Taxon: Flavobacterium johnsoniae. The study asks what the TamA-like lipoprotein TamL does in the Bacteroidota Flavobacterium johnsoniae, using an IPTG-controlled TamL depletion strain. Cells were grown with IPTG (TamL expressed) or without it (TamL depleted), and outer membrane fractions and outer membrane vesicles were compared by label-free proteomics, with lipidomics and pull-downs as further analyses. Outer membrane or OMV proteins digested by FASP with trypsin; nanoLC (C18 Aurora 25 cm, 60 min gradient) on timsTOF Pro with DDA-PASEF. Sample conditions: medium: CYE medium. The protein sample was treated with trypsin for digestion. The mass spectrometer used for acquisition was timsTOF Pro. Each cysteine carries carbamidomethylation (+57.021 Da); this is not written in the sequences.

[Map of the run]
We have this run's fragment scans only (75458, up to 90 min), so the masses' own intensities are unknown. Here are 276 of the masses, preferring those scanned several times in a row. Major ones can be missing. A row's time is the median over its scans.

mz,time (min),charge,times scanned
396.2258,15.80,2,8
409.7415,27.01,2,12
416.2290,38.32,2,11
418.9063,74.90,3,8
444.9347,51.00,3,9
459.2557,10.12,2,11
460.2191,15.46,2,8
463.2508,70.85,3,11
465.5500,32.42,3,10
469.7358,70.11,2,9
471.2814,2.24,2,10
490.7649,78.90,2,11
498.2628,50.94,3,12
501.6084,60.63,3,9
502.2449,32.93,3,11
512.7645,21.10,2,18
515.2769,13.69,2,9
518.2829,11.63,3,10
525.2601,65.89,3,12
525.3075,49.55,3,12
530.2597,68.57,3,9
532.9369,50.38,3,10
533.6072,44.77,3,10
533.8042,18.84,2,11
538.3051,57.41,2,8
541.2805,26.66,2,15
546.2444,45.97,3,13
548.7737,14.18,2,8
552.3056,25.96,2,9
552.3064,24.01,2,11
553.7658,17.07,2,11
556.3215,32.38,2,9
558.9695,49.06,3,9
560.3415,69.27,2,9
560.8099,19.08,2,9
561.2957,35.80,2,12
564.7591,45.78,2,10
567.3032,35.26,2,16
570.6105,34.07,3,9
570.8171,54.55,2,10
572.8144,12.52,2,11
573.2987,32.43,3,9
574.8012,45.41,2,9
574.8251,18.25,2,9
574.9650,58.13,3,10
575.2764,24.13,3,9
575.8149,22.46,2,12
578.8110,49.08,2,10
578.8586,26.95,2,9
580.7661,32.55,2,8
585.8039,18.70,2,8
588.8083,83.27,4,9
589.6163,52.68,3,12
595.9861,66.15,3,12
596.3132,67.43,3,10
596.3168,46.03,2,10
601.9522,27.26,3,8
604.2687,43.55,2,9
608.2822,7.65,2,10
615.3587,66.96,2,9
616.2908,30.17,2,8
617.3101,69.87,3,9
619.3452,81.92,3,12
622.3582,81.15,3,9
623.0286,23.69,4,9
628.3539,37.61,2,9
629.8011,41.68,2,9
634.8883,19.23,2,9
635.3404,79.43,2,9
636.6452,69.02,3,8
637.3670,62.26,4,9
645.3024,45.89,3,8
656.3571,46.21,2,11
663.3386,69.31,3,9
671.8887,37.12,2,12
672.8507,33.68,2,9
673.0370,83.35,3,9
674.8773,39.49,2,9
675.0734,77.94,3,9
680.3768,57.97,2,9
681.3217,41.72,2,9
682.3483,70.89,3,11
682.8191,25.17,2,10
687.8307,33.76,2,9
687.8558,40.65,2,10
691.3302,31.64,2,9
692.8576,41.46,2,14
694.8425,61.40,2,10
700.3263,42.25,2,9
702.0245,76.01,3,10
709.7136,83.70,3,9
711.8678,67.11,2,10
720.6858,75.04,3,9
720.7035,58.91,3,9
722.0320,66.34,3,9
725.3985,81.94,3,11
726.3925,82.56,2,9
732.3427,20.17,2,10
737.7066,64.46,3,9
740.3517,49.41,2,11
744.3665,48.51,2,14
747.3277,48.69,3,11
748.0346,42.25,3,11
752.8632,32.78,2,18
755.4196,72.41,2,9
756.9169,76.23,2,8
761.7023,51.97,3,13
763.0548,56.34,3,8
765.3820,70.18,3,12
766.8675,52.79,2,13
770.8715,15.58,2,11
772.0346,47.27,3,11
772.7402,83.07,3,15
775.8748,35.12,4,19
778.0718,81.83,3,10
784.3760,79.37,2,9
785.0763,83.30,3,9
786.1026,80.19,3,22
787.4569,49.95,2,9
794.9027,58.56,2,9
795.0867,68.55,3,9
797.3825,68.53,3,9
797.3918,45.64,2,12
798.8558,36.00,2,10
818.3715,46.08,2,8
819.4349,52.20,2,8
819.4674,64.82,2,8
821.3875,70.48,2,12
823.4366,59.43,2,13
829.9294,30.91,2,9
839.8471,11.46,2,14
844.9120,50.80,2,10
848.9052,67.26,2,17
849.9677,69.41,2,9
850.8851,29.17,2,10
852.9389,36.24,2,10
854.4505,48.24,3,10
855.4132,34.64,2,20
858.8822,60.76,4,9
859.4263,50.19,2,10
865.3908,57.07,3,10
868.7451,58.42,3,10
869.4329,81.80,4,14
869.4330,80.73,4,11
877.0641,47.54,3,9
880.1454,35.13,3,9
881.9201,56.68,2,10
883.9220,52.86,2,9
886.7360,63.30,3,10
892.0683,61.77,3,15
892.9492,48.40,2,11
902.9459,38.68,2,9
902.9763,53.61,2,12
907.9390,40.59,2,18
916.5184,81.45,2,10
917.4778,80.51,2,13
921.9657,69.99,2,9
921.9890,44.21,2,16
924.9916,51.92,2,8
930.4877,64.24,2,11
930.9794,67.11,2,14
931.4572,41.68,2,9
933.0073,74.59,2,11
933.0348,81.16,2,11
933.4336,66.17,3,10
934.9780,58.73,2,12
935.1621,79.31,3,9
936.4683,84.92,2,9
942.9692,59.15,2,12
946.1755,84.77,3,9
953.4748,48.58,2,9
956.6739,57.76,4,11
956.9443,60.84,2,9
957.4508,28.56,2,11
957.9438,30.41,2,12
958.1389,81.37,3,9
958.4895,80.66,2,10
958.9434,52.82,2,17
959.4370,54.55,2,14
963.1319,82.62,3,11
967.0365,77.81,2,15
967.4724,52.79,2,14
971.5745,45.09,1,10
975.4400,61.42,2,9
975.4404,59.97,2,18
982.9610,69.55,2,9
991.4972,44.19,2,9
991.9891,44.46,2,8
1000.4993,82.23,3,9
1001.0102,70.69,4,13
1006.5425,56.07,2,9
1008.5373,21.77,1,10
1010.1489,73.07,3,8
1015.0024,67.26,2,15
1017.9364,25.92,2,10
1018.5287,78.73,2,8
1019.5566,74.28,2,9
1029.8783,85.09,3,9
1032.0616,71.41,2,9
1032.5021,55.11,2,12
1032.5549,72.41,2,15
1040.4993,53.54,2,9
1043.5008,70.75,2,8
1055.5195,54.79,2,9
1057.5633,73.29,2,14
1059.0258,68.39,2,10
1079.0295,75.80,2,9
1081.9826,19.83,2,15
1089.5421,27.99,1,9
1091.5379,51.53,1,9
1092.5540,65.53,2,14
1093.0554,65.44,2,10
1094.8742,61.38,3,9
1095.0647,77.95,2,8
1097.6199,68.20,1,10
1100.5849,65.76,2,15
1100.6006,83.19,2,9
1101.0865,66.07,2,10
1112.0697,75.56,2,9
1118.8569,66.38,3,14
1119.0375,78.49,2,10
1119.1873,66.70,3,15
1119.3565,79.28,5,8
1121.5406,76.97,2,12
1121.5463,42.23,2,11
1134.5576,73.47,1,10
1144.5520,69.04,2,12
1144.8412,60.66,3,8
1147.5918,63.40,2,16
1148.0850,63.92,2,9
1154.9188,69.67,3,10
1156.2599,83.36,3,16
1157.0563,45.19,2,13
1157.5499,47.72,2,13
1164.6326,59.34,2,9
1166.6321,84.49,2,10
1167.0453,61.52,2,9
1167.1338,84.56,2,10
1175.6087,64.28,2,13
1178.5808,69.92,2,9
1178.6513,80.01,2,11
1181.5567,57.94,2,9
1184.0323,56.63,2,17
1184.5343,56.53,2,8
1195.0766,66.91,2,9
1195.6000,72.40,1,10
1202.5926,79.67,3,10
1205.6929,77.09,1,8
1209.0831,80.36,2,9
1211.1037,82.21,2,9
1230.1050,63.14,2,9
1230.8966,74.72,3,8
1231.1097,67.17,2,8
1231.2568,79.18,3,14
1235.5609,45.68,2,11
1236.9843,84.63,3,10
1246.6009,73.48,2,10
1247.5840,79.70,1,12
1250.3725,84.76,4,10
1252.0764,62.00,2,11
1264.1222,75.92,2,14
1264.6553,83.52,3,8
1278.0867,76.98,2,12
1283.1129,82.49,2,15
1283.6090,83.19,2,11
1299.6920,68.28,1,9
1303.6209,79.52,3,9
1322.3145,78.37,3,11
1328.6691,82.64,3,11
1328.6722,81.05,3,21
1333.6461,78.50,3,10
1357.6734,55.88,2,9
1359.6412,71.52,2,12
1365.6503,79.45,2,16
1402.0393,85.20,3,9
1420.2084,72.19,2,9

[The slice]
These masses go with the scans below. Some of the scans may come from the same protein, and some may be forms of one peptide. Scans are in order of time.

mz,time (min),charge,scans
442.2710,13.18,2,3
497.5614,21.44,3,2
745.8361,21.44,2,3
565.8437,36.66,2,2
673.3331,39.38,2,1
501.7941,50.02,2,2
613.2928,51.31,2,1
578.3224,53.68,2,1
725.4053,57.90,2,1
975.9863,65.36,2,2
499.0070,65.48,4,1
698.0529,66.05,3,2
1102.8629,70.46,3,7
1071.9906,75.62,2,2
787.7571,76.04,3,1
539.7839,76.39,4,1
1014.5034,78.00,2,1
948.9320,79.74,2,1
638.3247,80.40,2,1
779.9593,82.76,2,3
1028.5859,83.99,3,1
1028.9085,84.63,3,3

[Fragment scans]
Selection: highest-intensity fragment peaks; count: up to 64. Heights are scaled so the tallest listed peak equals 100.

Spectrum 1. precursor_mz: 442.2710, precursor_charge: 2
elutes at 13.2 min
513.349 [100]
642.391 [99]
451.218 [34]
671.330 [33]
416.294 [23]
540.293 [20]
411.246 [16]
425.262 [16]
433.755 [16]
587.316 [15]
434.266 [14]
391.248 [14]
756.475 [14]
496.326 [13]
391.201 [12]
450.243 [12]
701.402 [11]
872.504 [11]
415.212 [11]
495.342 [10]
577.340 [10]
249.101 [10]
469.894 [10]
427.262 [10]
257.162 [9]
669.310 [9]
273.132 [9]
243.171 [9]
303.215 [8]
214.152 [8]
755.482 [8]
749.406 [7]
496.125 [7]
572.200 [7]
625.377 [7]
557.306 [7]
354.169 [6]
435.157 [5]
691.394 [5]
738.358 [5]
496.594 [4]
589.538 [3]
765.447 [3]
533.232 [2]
Ions assigned: 303.215 -> y2; 416.294 -> y3; 513.349 -> y4; 642.391 -> y5; 755.482 -> y6; 495.342 -> y4-H2O; 496.326 -> y4-NH3; 625.377 -> y5-NH3; 354.169 -> b3-NH3; 450.243 -> b4-H2O; 451.218 -> b4-NH3; 214.152 -> a2; 433.755 -> p-NH3++
Ranking:
  QIEPLKR: 99%

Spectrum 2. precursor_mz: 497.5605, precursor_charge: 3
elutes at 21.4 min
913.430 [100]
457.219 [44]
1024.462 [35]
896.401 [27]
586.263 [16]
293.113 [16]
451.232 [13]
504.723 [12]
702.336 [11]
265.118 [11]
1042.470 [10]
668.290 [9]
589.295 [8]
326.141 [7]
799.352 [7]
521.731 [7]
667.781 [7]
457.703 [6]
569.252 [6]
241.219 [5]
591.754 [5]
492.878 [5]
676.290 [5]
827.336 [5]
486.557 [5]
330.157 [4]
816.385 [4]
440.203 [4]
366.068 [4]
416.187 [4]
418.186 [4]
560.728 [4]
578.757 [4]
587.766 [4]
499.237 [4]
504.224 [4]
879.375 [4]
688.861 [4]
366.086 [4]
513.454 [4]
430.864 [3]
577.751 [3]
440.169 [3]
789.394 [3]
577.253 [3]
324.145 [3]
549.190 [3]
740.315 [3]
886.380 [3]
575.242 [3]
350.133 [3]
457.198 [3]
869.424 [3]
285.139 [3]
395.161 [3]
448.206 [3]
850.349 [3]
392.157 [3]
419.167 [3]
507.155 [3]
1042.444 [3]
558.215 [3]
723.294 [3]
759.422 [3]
Ions assigned: 451.232 -> y3; 702.336 -> y5; 816.385 -> y6; 913.430 -> y7; 457.219 -> y7++; 1042.470 -> y8; 521.731 -> y8++; 586.263 -> y9++; 667.781 -> y10++; 799.352 -> y6-NH3; 896.401 -> y7-NH3; 448.206 -> y7-H2O++; 1024.462 -> y8-H2O; 577.253 -> y9-H2O++; 577.751 -> y9-NH3++; 265.118 -> int. YE-CO; 293.113 -> int. YE
Ranking:
  GVYEEPNNHFER: 99%

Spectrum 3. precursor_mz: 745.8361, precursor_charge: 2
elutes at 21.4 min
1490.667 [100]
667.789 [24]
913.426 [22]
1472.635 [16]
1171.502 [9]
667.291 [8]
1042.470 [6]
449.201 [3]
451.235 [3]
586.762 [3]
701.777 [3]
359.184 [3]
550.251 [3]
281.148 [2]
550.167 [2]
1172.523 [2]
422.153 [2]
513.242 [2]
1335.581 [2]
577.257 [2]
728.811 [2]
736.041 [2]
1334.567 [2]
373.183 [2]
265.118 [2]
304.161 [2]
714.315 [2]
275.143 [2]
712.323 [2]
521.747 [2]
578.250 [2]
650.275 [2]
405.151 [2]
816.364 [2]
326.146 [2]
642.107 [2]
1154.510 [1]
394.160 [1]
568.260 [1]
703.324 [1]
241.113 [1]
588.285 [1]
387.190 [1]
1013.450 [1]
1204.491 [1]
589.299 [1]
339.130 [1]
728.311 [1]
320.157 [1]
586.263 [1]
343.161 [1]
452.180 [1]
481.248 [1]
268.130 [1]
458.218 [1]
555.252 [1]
Same neutral mass as scan 2, in a different charge state and at about the same time. Shared peaks include that scan's y3, y7, y8, y9++ and y10++.
Ions assigned: 304.161 -> y2; 451.235 -> y3; 588.285 -> y4; 816.364 -> y6; 913.426 -> y7; 1042.470 -> y8; 521.747 -> y8++; 1171.502 -> y9; 586.263 -> y9++; 1334.567 -> y10; 667.789 -> y10++; 320.157 -> b3; 449.201 -> b4; 578.250 -> b5; 577.257 -> y9-H2O++; 650.275 -> b11-NH3++; 550.251 -> a5; 1490.667 -> p; 326.146 -> int. PNN; 422.153 -> int. YEE; 1335.581 -> y10 13C
Ranking:
  GVYEEPNNHFER: 99%

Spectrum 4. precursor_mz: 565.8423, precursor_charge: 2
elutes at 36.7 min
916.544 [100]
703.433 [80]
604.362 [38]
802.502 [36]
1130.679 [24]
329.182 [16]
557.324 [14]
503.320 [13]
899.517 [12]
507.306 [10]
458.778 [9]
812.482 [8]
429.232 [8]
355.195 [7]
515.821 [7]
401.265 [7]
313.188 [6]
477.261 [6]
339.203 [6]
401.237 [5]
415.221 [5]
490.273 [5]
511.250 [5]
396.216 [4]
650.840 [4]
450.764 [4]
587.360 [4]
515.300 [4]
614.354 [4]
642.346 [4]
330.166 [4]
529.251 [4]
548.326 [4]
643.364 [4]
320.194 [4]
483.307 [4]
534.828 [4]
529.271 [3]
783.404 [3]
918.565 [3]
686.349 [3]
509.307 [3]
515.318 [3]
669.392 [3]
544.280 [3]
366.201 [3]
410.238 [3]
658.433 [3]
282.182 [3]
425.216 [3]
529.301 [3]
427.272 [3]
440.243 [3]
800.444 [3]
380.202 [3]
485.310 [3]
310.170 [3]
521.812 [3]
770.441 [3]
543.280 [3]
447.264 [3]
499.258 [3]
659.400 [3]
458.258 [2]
Ions assigned: 503.320 -> y4; 604.362 -> y5; 703.433 -> y6; 802.502 -> y7; 916.544 -> y8; 458.778 -> y8++; 515.318 -> y9++; 329.182 -> b3; 485.310 -> y4-H2O; 899.517 -> y8-NH3; 410.238 -> b4-H2O; 509.307 -> b5-H2O; 557.324 -> p-NH3++; 1130.679 -> p; 313.188 -> int. NVV; 330.166 -> int. TDL; 415.221 -> int. VVTD; 429.232 -> int. VTDL; 458.258 -> int. TDLK
Ranking:
  TLNVVTDLKK: 99%

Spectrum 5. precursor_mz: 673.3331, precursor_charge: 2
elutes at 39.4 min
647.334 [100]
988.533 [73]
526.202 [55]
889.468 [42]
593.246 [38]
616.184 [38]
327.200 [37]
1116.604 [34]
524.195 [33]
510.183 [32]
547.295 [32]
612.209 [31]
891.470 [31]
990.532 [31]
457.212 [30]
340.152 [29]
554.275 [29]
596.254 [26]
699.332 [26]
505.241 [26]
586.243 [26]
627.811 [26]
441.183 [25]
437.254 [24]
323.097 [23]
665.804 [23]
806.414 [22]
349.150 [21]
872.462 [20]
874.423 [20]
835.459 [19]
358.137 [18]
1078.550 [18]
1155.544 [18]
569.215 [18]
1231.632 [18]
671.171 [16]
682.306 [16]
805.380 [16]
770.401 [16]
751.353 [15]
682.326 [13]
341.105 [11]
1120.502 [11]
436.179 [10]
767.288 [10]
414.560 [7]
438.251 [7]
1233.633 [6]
Ions assigned: 647.334 -> y6; 889.468 -> y8; 988.533 -> y9; 1116.604 -> y10; 1231.632 -> y11; 358.137 -> b3; 457.212 -> b4; 586.243 -> b5; 699.332 -> b6; 341.105 -> b3-NH3; 569.215 -> b5-NH3; 682.306 -> b6-NH3
Ranking:
  NN[+0.9840]QVELTDNGIK: 70%
  N[+0.9840]NQVELTDNGIK: 25%
  NNQ[+0.9840]VELTDNGIK: 5%
The doubt is over which residue is modified.

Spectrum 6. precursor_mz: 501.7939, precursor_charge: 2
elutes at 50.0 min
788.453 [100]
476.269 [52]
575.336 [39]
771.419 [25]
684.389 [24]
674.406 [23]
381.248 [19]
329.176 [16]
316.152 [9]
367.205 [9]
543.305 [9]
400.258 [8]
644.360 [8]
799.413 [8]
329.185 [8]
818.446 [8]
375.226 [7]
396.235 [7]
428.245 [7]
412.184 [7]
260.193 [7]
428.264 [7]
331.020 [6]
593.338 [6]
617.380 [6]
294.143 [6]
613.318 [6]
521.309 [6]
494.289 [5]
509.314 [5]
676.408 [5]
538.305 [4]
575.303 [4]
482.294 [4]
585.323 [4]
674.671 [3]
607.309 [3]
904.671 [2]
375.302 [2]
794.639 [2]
Against scan 4, the neutral mass is about 128.10 Da lighter. The peaks in common include that scan's b3. Moved by the same mass: that scan's y4 to 375.226 (y3 here), y5 to 476.269 (y4 here), y6 to 575.336 (y5 here), y7 to 674.406 (y6 here), y8 to 788.453 (y7 here).
Ions assigned: 260.193 -> y2; 375.226 -> y3; 476.269 -> y4; 575.336 -> y5; 674.406 -> y6; 788.453 -> y7; 329.185 -> b3; 428.245 -> b4; 771.419 -> y7-NH3; 509.314 -> b5-H2O
Ranking:
  TLNVVTDLK: 99%

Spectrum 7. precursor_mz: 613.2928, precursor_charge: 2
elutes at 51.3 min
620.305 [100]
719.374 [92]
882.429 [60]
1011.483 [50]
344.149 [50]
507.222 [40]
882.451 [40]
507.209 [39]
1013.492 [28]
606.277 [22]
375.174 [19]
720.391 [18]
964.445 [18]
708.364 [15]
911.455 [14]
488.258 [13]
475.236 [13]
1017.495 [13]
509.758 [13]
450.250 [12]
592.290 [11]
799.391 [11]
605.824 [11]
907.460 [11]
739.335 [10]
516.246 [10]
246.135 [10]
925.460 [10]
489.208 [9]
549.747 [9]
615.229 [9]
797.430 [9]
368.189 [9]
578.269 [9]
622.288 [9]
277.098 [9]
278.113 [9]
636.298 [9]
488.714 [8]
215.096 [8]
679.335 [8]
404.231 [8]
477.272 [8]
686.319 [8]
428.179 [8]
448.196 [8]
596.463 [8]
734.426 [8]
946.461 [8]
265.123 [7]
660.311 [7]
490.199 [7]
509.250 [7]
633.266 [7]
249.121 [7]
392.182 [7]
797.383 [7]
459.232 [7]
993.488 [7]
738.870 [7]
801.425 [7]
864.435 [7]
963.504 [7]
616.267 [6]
Ions assigned: 507.222 -> y4; 620.305 -> y5; 882.429 -> y7; 1011.483 -> y8; 344.149 -> b3; 507.209 -> b4; 606.277 -> b5; 719.374 -> b6; 490.199 -> y4-NH3; 864.435 -> y7-H2O; 993.488 -> y8-H2O; 489.208 -> b4-H2O; 392.182 -> int. VEY
Ranking:
  DVEYVIMDNK: 99%

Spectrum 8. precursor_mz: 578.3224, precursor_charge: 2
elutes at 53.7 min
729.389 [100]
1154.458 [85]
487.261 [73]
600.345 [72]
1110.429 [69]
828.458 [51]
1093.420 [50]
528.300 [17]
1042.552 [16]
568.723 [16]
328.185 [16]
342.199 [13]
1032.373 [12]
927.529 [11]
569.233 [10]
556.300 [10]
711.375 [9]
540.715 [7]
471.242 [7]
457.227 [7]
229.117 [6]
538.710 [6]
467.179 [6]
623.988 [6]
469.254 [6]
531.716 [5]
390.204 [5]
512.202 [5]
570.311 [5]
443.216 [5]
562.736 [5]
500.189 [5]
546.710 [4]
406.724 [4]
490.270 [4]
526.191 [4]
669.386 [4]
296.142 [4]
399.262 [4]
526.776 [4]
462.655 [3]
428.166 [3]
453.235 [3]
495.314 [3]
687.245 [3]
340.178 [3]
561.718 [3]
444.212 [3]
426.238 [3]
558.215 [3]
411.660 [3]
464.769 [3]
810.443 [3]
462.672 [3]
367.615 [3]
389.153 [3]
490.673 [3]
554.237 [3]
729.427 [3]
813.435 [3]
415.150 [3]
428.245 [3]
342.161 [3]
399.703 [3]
Ions assigned: 390.204 -> y3; 487.261 -> y4; 600.345 -> y5; 729.389 -> y6; 828.458 -> y7; 927.529 -> y8; 1042.552 -> y9; 229.117 -> b2; 328.185 -> b3; 556.300 -> b5; 669.386 -> b6; 469.254 -> y4-H2O; 711.375 -> y6-H2O; 810.443 -> y7-H2O; 528.300 -> a5; 443.216 -> int. DVVE
Ranking:
  LDVVEIPTNR: 99%

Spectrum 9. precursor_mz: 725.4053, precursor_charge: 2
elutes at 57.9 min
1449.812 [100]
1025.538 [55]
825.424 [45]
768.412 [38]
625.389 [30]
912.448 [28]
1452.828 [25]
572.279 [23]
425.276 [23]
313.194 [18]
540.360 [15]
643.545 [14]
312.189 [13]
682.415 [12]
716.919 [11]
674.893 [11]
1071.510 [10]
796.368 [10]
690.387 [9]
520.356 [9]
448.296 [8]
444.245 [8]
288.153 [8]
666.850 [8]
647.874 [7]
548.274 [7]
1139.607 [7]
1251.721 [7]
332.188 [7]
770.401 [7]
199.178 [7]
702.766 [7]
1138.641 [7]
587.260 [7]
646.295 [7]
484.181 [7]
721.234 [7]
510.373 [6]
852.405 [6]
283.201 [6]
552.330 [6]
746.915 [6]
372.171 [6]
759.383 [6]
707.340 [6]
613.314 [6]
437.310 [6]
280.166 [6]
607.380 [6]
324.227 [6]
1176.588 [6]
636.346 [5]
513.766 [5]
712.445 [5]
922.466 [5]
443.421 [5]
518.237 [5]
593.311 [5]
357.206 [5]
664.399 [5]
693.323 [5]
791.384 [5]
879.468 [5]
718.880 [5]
Ions assigned: 572.279 -> y5; 768.412 -> y7; 825.424 -> y8; 912.448 -> y9; 1025.538 -> y10; 1138.641 -> y11; 1251.721 -> y12; 674.893 -> y13++; 312.189 -> b3; 425.276 -> b4; 625.389 -> b6; 682.415 -> b7; 520.356 -> b5-H2O; 607.380 -> b6-H2O; 664.399 -> b7-H2O; 1449.812 -> p; 324.227 -> int. PLI; 437.310 -> int. PLII
Ranking:
  TPLIISGPVPQGDR: 99%

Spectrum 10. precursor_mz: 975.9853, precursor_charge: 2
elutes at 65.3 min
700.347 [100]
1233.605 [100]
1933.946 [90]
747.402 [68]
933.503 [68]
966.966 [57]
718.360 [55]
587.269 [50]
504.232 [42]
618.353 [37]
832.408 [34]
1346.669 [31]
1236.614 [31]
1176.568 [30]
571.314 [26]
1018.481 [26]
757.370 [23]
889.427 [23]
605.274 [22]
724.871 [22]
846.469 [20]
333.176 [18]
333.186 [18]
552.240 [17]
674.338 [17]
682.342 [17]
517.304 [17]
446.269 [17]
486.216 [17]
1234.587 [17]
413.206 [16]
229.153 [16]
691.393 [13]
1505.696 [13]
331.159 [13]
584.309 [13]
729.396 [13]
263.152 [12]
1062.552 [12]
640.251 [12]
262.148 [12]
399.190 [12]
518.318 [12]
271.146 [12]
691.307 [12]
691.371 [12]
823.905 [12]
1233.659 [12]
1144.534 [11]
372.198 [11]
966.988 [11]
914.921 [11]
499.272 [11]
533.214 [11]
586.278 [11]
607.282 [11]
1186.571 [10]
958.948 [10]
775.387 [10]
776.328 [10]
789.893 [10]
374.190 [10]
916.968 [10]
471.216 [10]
Ions assigned: 262.148 -> y2; 333.186 -> y3; 446.269 -> y4; 517.304 -> y5; 618.353 -> y6; 747.402 -> y7; 846.469 -> y8; 933.503 -> y9; 1062.552 -> y10; 1176.568 -> y11; 1233.605 -> y12; 1346.669 -> y13; 832.408 -> y16++; 504.232 -> b5; 605.274 -> b6; 718.360 -> b7; 775.387 -> b8; 889.427 -> b9; 1018.481 -> b10; 1505.696 -> b15; 729.396 -> y7-H2O; 823.905 -> y16-NH3++; 486.216 -> b5-H2O; 587.269 -> b6-H2O; 700.347 -> b7-H2O; 757.370 -> b8-H2O; 1186.571 -> b12-H2O; 966.988 -> p-H2O++
Ranking:
  SSLSETLGNESVETALASR: 99%

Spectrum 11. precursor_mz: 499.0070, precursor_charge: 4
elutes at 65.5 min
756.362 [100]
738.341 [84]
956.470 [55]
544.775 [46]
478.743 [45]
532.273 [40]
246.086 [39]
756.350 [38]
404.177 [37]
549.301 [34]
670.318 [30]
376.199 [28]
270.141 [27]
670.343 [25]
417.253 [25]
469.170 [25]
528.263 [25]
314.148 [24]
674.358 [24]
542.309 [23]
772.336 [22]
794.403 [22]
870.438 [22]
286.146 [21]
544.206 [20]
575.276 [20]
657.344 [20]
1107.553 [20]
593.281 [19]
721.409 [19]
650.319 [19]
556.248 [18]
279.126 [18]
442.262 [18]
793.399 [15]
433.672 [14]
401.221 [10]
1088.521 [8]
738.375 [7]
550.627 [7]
Ions assigned: 417.253 -> y3; 532.273 -> y4; 756.362 -> y6; 956.470 -> y8; 478.743 -> y8++; 793.399 -> b7; 738.341 -> y6-H2O; 1107.553 -> b10-NH3; 469.170 -> int. SHDE
Ranking:
  IKTFESSLMSLSHDELR: 90%

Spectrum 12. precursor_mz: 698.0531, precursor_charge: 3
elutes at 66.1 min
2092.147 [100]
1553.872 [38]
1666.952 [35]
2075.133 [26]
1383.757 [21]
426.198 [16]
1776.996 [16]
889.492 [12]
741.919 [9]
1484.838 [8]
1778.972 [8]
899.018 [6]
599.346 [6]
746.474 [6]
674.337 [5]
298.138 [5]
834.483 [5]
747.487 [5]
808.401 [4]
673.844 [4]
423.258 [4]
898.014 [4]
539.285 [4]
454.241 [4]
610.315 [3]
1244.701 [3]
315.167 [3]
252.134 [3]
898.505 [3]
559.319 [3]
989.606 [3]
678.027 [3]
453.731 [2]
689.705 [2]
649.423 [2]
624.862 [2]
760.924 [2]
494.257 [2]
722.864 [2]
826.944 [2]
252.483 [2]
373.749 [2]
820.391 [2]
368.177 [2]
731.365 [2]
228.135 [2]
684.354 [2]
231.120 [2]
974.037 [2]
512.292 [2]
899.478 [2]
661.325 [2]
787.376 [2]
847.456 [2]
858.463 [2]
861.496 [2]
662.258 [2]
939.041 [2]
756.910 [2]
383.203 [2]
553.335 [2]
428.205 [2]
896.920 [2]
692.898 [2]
Ions assigned: 423.258 -> y3; 649.423 -> y5; 746.474 -> y6; 373.749 -> y6++; 861.496 -> y7; 989.606 -> y8; 1383.757 -> y11; 741.919 -> y12++; 1553.872 -> y13; 1666.952 -> y14; 898.014 -> y15++; 298.138 -> b3; 426.198 -> b4; 539.285 -> b5; 610.315 -> b6; 673.844 -> b12++; 1776.996 -> y15-H2O; 889.492 -> y15-NH3++; 939.041 -> y16-NH3++; 826.944 -> b15-NH3++; 2092.147 -> p; 228.135 -> int. VQ; 315.167 -> int. SVQ
Ranking:
  [-17.0265]-QSVQLAVHEQKDPLLIYK: 99%

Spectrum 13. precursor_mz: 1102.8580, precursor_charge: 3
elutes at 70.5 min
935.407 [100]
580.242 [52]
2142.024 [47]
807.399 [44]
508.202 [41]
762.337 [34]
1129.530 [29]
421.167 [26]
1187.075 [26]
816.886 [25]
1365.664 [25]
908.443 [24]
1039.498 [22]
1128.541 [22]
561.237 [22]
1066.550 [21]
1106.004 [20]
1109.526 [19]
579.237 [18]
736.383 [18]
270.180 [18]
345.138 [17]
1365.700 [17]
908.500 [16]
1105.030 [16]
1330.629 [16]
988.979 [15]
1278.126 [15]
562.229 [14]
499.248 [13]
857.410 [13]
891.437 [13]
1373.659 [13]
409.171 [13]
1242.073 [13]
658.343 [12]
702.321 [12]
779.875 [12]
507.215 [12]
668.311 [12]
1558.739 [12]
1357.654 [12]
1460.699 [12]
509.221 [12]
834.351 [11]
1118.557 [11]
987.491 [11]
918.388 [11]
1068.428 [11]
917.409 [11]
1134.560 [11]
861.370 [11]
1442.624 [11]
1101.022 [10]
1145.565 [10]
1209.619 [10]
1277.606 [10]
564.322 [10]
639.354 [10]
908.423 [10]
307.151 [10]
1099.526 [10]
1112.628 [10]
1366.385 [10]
Ions assigned: 564.322 -> y5; 807.399 -> y8; 908.443 -> y9; 1128.541 -> y11; 1330.629 -> y13; 1558.739 -> y15; 779.875 -> y15++; 987.491 -> y20++; 508.202 -> b5; 579.237 -> b6; 834.351 -> b9; 935.407 -> b10; 1145.565 -> b12; 891.437 -> y9-NH3; 1442.624 -> y14-NH3; 1129.530 -> y23-NH3++; 561.237 -> b6-H2O; 917.409 -> b10-H2O; 345.138 -> int. TAGN[+0.9840]
Ranking:
  GTDYAAPTGTPISTTASGVVETTGYTAGN[+0.9840]GNFVK: 85%

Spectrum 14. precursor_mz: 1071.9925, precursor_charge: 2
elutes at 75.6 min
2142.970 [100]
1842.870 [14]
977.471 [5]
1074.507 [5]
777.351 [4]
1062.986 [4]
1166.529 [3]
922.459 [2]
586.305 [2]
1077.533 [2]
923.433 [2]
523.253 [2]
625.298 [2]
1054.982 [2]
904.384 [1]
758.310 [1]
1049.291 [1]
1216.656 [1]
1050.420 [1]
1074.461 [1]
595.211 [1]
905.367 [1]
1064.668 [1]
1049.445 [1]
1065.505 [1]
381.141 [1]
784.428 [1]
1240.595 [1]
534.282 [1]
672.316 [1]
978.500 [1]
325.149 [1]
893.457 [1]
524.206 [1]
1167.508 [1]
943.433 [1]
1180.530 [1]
Ions assigned: 777.351 -> y6; 977.471 -> y8; 1842.870 -> y16; 904.384 -> b9; 1166.529 -> b11; 381.141 -> b4-NH3; 524.206 -> b6-H2O; 1049.445 -> b10-H2O; 1050.420 -> b10-NH3; 1062.986 -> p-H2O++; 2142.970 -> p
Ranking:
  QGDPGSSQFYVSLEDNLMR: 60%

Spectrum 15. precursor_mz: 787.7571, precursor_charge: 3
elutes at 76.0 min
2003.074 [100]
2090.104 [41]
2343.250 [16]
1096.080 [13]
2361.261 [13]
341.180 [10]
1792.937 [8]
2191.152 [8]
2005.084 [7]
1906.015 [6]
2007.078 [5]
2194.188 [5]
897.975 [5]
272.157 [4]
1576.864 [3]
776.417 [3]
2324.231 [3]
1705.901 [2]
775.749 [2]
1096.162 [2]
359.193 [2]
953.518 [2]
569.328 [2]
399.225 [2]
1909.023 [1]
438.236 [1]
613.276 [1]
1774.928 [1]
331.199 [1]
Ions assigned: 1576.864 -> y14; 1705.901 -> y15; 1792.937 -> y16; 1906.015 -> y17; 953.518 -> y17++; 2003.074 -> y18; 2090.104 -> y19; 2191.152 -> y20; 1096.080 -> y20++; 359.193 -> b4; 569.328 -> b6; 1774.928 -> y16-H2O; 341.180 -> b4-H2O; 438.236 -> b5-H2O; 331.199 -> a4; 2361.261 -> p; 399.225 -> int. ITSP
Ranking:
  GITSPISEADFIKLNDIEITGK: 90%

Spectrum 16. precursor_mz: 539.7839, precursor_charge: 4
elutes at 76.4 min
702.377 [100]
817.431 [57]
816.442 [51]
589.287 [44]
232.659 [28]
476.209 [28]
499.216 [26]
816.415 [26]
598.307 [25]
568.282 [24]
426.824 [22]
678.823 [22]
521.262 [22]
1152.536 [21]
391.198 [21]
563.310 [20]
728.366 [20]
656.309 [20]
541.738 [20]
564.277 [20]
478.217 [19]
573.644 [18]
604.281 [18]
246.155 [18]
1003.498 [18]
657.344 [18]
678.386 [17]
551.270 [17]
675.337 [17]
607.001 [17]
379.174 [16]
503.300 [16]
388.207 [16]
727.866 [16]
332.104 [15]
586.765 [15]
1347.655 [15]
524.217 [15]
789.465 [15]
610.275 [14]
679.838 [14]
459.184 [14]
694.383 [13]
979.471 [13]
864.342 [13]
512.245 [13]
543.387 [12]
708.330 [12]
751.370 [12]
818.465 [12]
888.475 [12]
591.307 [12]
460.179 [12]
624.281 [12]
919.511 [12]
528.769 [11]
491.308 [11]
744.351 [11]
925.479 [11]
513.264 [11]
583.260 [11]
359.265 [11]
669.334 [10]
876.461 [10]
Ions assigned: 246.155 -> y2; 476.209 -> y4; 589.287 -> y5; 702.377 -> y6; 888.475 -> y8; 1003.498 -> y9; 598.307 -> b5; 925.479 -> b8; 727.866 -> b13++; 459.184 -> y4-NH3; 669.334 -> b12-H2O++; 728.366 -> b13++ 13C
Ranking:
  KHNFAIVDEVDSVLIDDAR: 90%

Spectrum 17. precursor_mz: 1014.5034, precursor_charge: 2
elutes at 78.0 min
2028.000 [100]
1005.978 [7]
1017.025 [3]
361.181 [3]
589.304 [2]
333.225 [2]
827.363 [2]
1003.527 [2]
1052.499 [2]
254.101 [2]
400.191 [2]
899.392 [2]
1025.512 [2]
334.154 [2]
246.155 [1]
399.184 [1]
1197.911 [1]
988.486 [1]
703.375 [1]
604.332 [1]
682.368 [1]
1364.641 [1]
Ions assigned: 246.155 -> y2; 361.181 -> y3; 589.304 -> y5; 399.184 -> b3; 682.368 -> b6; 1025.512 -> b9; 1005.978 -> p-NH3++; 2028.000 -> p
Ranking:
  HNFAIVDEVDSVLIDDAR: 90%

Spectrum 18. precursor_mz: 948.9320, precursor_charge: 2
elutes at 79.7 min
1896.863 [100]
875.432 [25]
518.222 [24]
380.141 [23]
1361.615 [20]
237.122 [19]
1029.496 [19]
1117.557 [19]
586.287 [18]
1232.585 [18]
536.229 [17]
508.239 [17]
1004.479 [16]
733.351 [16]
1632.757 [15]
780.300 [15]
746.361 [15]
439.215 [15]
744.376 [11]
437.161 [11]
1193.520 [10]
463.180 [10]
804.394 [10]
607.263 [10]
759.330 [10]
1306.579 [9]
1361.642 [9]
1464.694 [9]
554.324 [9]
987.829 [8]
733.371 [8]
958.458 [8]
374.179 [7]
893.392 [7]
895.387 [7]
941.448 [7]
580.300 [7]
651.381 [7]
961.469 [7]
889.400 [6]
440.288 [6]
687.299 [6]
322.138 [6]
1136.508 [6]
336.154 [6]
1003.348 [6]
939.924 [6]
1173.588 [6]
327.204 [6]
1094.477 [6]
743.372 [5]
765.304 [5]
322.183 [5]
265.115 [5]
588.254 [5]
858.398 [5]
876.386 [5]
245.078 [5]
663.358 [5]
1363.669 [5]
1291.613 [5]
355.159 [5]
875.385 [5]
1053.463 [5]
Ions assigned: 439.215 -> y3; 586.287 -> y4; 733.351 -> y5; 804.394 -> y6; 875.432 -> y7; 1004.479 -> y8; 1117.557 -> y9; 1232.585 -> y10; 1361.615 -> y11; 1632.757 -> y14; 265.115 -> b2; 380.141 -> b3; 437.161 -> b4; 536.229 -> b5; 780.300 -> b7; 893.392 -> b8; 858.398 -> y7-NH3; 889.400 -> y15-H2O++; 518.222 -> b5-H2O; 875.385 -> b8-H2O; 237.122 -> a2; 508.239 -> a5; 939.924 -> p-H2O++; 245.078 -> int. ED; 876.386 -> b8-H2O 13C
Ranking:
  TYDGVEDLEAAFFEYK: 99%

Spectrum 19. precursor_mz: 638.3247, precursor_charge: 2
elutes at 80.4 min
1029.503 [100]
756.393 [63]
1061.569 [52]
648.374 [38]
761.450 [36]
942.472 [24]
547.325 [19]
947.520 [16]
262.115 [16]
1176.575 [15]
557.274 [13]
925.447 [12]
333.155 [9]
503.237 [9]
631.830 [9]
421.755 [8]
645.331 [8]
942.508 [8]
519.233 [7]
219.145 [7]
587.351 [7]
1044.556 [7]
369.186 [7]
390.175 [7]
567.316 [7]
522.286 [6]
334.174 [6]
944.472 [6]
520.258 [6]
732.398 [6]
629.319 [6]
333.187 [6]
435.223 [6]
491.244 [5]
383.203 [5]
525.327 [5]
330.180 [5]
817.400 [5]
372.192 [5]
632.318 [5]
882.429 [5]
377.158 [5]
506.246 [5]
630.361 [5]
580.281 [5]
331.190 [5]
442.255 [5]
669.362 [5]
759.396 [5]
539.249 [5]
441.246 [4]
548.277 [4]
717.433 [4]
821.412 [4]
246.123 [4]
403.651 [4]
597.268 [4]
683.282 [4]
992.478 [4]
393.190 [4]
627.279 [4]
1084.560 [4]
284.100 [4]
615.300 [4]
Ions assigned: 441.246 -> y3; 669.362 -> y5; 756.393 -> y6; 942.472 -> y7; 1029.503 -> y8; 1176.575 -> y9; 334.174 -> b3; 520.258 -> b4; 539.249 -> y4-NH3; 925.447 -> y7-NH3; 506.246 -> y8-H2O++; 580.281 -> y9-NH3++; 219.145 -> a2; 629.319 -> p-H2O++
Ranking:
  VFSWSIDFFK: 99%

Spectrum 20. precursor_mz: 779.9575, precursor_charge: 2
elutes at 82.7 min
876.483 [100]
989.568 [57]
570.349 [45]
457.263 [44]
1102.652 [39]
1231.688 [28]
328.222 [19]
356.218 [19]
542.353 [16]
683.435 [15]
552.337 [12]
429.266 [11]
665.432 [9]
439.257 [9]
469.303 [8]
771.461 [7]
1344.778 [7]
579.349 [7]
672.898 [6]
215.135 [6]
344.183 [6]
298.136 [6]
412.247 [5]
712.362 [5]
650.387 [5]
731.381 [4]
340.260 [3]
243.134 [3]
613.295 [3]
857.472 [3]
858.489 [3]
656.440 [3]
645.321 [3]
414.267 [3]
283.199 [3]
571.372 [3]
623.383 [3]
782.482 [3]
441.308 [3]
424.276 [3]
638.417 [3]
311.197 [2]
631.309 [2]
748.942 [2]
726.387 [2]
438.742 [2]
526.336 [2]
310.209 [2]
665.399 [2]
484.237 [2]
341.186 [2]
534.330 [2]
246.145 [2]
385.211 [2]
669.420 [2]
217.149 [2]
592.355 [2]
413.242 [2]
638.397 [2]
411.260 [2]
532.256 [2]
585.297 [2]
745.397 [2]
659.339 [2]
Ions assigned: 579.349 -> y5; 650.387 -> y6; 876.483 -> y8; 438.742 -> y8++; 989.568 -> y9; 1102.652 -> y10; 1231.688 -> y11; 1344.778 -> y12; 672.898 -> y12++; 215.135 -> b2; 328.222 -> b3; 457.263 -> b4; 570.349 -> b5; 683.435 -> b6; 414.267 -> y4-H2O; 310.209 -> b3-H2O; 439.257 -> b4-H2O; 552.337 -> b5-H2O; 665.432 -> b6-H2O; 542.353 -> a5; 243.134 -> int. LE; 356.218 -> int. LLE; 469.303 -> int. LLEI; 631.309 -> int. PEAFSV
Ranking:
  TLLEILPEAFSVVK: 99%

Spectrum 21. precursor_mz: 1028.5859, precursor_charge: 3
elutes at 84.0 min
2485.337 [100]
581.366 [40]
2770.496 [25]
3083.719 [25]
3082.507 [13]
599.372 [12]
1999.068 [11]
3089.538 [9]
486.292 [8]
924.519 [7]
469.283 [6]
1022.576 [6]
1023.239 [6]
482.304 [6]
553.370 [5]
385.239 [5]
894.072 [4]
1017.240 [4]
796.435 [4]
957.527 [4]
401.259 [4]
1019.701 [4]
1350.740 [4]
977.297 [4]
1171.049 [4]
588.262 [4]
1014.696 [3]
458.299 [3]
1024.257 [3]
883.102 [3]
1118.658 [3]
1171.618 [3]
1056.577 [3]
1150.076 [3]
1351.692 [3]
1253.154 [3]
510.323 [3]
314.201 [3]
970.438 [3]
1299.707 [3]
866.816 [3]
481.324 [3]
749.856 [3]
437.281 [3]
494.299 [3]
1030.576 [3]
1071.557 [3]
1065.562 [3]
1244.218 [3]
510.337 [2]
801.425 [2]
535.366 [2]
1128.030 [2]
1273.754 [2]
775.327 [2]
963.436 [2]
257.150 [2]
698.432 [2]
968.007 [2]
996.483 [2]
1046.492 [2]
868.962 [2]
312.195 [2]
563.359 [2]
Ions assigned: 494.299 -> y4; 1999.068 -> y19; 1056.577 -> y20++; 2485.337 -> y23; 1299.707 -> y24++; 2770.496 -> y26; 314.201 -> b3; 385.239 -> b4; 486.292 -> b5; 599.372 -> b6; 581.366 -> b6-H2O; 1022.576 -> p-H2O+++; 3083.719 -> p
Ranking:
  TLVATLPLYLNALTGNGVHLVTVNDYLAK: 90%

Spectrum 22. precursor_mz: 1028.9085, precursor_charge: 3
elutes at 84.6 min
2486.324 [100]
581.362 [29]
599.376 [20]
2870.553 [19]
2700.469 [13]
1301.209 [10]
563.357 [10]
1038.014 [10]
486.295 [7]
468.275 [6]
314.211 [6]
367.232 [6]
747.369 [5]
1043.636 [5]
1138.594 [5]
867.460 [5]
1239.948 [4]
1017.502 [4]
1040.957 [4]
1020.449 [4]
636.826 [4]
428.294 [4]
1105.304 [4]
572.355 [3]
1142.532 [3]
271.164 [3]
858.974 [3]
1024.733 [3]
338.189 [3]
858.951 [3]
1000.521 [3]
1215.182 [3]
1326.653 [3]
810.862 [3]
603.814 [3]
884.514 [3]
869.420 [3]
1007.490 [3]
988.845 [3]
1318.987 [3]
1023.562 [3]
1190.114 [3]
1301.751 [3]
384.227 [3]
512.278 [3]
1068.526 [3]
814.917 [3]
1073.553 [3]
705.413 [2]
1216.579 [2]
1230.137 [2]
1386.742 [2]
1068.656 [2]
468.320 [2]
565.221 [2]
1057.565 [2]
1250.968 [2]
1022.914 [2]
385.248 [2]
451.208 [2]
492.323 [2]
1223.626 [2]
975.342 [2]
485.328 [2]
Compared with scan 21, the neutral mass is about 0.97 Da heavier. Recurring here: scan 21's b4, b5 and b6. Moved by the same mass: that scan's y23 to 2486.324.
Ions assigned: 1000.521 -> y19++; 1138.594 -> y21++; 2486.324 -> y23; 2700.469 -> y25; 2870.553 -> y27; 314.211 -> b3; 385.248 -> b4; 486.295 -> b5; 599.376 -> b6; 367.232 -> b4-H2O; 468.275 -> b5-H2O; 581.362 -> b6-H2O; 1023.562 -> b20-NH3++; 1022.914 -> p-H2O+++
Ranking:
  TLVATLPLYLNALTGN[+0.9840]GVHLVTVNDYLAK: 55%
  TLVATLPLYLN[+0.9840]ALTGNGVHLVTVNDYLAK: 15%
  TLVATLPLYLNALTGNGVHLVTVN[+0.9840]DYLAK: 10%
The doubt is over which residue is modified.

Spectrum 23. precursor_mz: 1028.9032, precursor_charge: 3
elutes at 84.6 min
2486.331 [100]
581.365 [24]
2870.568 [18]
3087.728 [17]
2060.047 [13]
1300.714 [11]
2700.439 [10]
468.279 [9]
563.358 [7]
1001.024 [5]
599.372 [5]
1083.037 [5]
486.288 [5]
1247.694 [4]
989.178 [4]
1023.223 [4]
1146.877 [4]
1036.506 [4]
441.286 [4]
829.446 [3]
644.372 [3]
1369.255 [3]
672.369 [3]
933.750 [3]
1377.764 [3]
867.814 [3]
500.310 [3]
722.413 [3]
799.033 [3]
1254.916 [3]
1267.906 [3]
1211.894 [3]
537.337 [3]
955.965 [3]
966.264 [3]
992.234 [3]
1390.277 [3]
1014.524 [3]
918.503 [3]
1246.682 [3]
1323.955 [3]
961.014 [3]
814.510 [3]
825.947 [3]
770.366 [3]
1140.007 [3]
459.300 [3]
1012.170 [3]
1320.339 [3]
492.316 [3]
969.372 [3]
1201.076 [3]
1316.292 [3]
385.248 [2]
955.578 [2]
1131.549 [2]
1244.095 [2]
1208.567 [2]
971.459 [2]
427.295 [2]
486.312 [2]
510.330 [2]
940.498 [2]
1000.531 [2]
Ions assigned: 1000.531 -> y19++; 2486.331 -> y23; 2700.439 -> y25; 2870.568 -> y27; 385.248 -> b4; 486.288 -> b5; 599.372 -> b6; 1377.764 -> b26++; 468.279 -> b5-H2O; 581.365 -> b6-H2O; 1023.223 -> p-NH3+++; 672.369 -> int. PLYLNA; 1001.024 -> y19++ 13C
Ranking:
  TLVATLPLYLNALTGN[+0.9840]GVHLVTVNDYLAK: 35%
  TLVATLPLYLN[+0.9840]ALTGNGVHLVTVNDYLAK: 10%
  TLVATLPLYLNALTGNGVHLVTVN[+0.9840]DYLAK: 10%
The doubt is over which residue is modified.

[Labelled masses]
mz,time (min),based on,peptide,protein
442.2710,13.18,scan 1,QIEPLKR,Peptidase subfamily M23B-like protein (A5FM09)
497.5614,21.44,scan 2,GVYEEPNNHFER,secA
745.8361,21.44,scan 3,GVYEEPNNHFER,secA
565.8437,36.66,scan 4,TLNVVTDLKK,secA
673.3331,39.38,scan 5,NN[+0.9840]QVELTDNGIK (site uncertain),secA
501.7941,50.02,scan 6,TLNVVTDLK,secA
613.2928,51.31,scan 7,DVEYVIMDNK,secA
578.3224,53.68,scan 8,LDVVEIPTNR,secA
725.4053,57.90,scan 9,TPLIISGPVPQGDR,secA
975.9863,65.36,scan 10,SSLSETLGNESVETALASR,Peptidase subfamily M23B-like protein (A5FM09)
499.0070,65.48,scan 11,IKTFESSLMSLSHDELR,secA
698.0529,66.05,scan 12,[-17.0265]-QSVQLAVHEQKDPLLIYK,secA
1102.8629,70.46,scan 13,GTDYAAPTGTPISTTASGVVETTGYTAGN[+0.9840]GNFVK,Peptidase subfamily M23B-like protein (A5FM09)
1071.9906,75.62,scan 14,QGDPGSSQFYVSLEDNLMR (uncertain),"secA, if the peptide is right"
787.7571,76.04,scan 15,GITSPISEADFIKLNDIEITGK,secA
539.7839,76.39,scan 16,KHNFAIVDEVDSVLIDDAR,secA
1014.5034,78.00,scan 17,HNFAIVDEVDSVLIDDAR,secA
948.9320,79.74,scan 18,TYDGVEDLEAAFFEYK,Peptidase subfamily M23B-like protein (A5FM09)
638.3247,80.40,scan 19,VFSWSIDFFK,Peptidase subfamily M23B-like protein (A5FM09)
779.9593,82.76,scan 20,TLLEILPEAFSVVK,secA
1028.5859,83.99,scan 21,TLVATLPLYLNALTGNGVHLVTVNDYLAK,secA
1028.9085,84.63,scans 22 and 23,TLVATLPLYLNALTGN[+0.9840]GVHLVTVNDYLAK (uncertain),"secA, if the peptide is right"

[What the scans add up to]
- Scans 1, 10, 13, 18 and 19: 5 peptides of Peptidase subfamily M23B-like protein (Fjoh_0732, A5FM09). These scans cover residues 150-168, 172-181, 201-216, 279-312 and 392-398 of its 406 residues.
- Scans 2, 3, 4, 5, 6, 7, 8, 9, 11, 12, 15, 16, 17, 20 and 21: 14 peptides of Protein translocase subunit SecA (secA, A5F9W6). These scans cover residues 30-46, 104-117, 199-227, 293-325, 425-436, 503-512, 587-596, 860-881, 907-918, 929-938 and 976-993 of its 1114 residues. Scans 14, 22 and 23 may belong here too.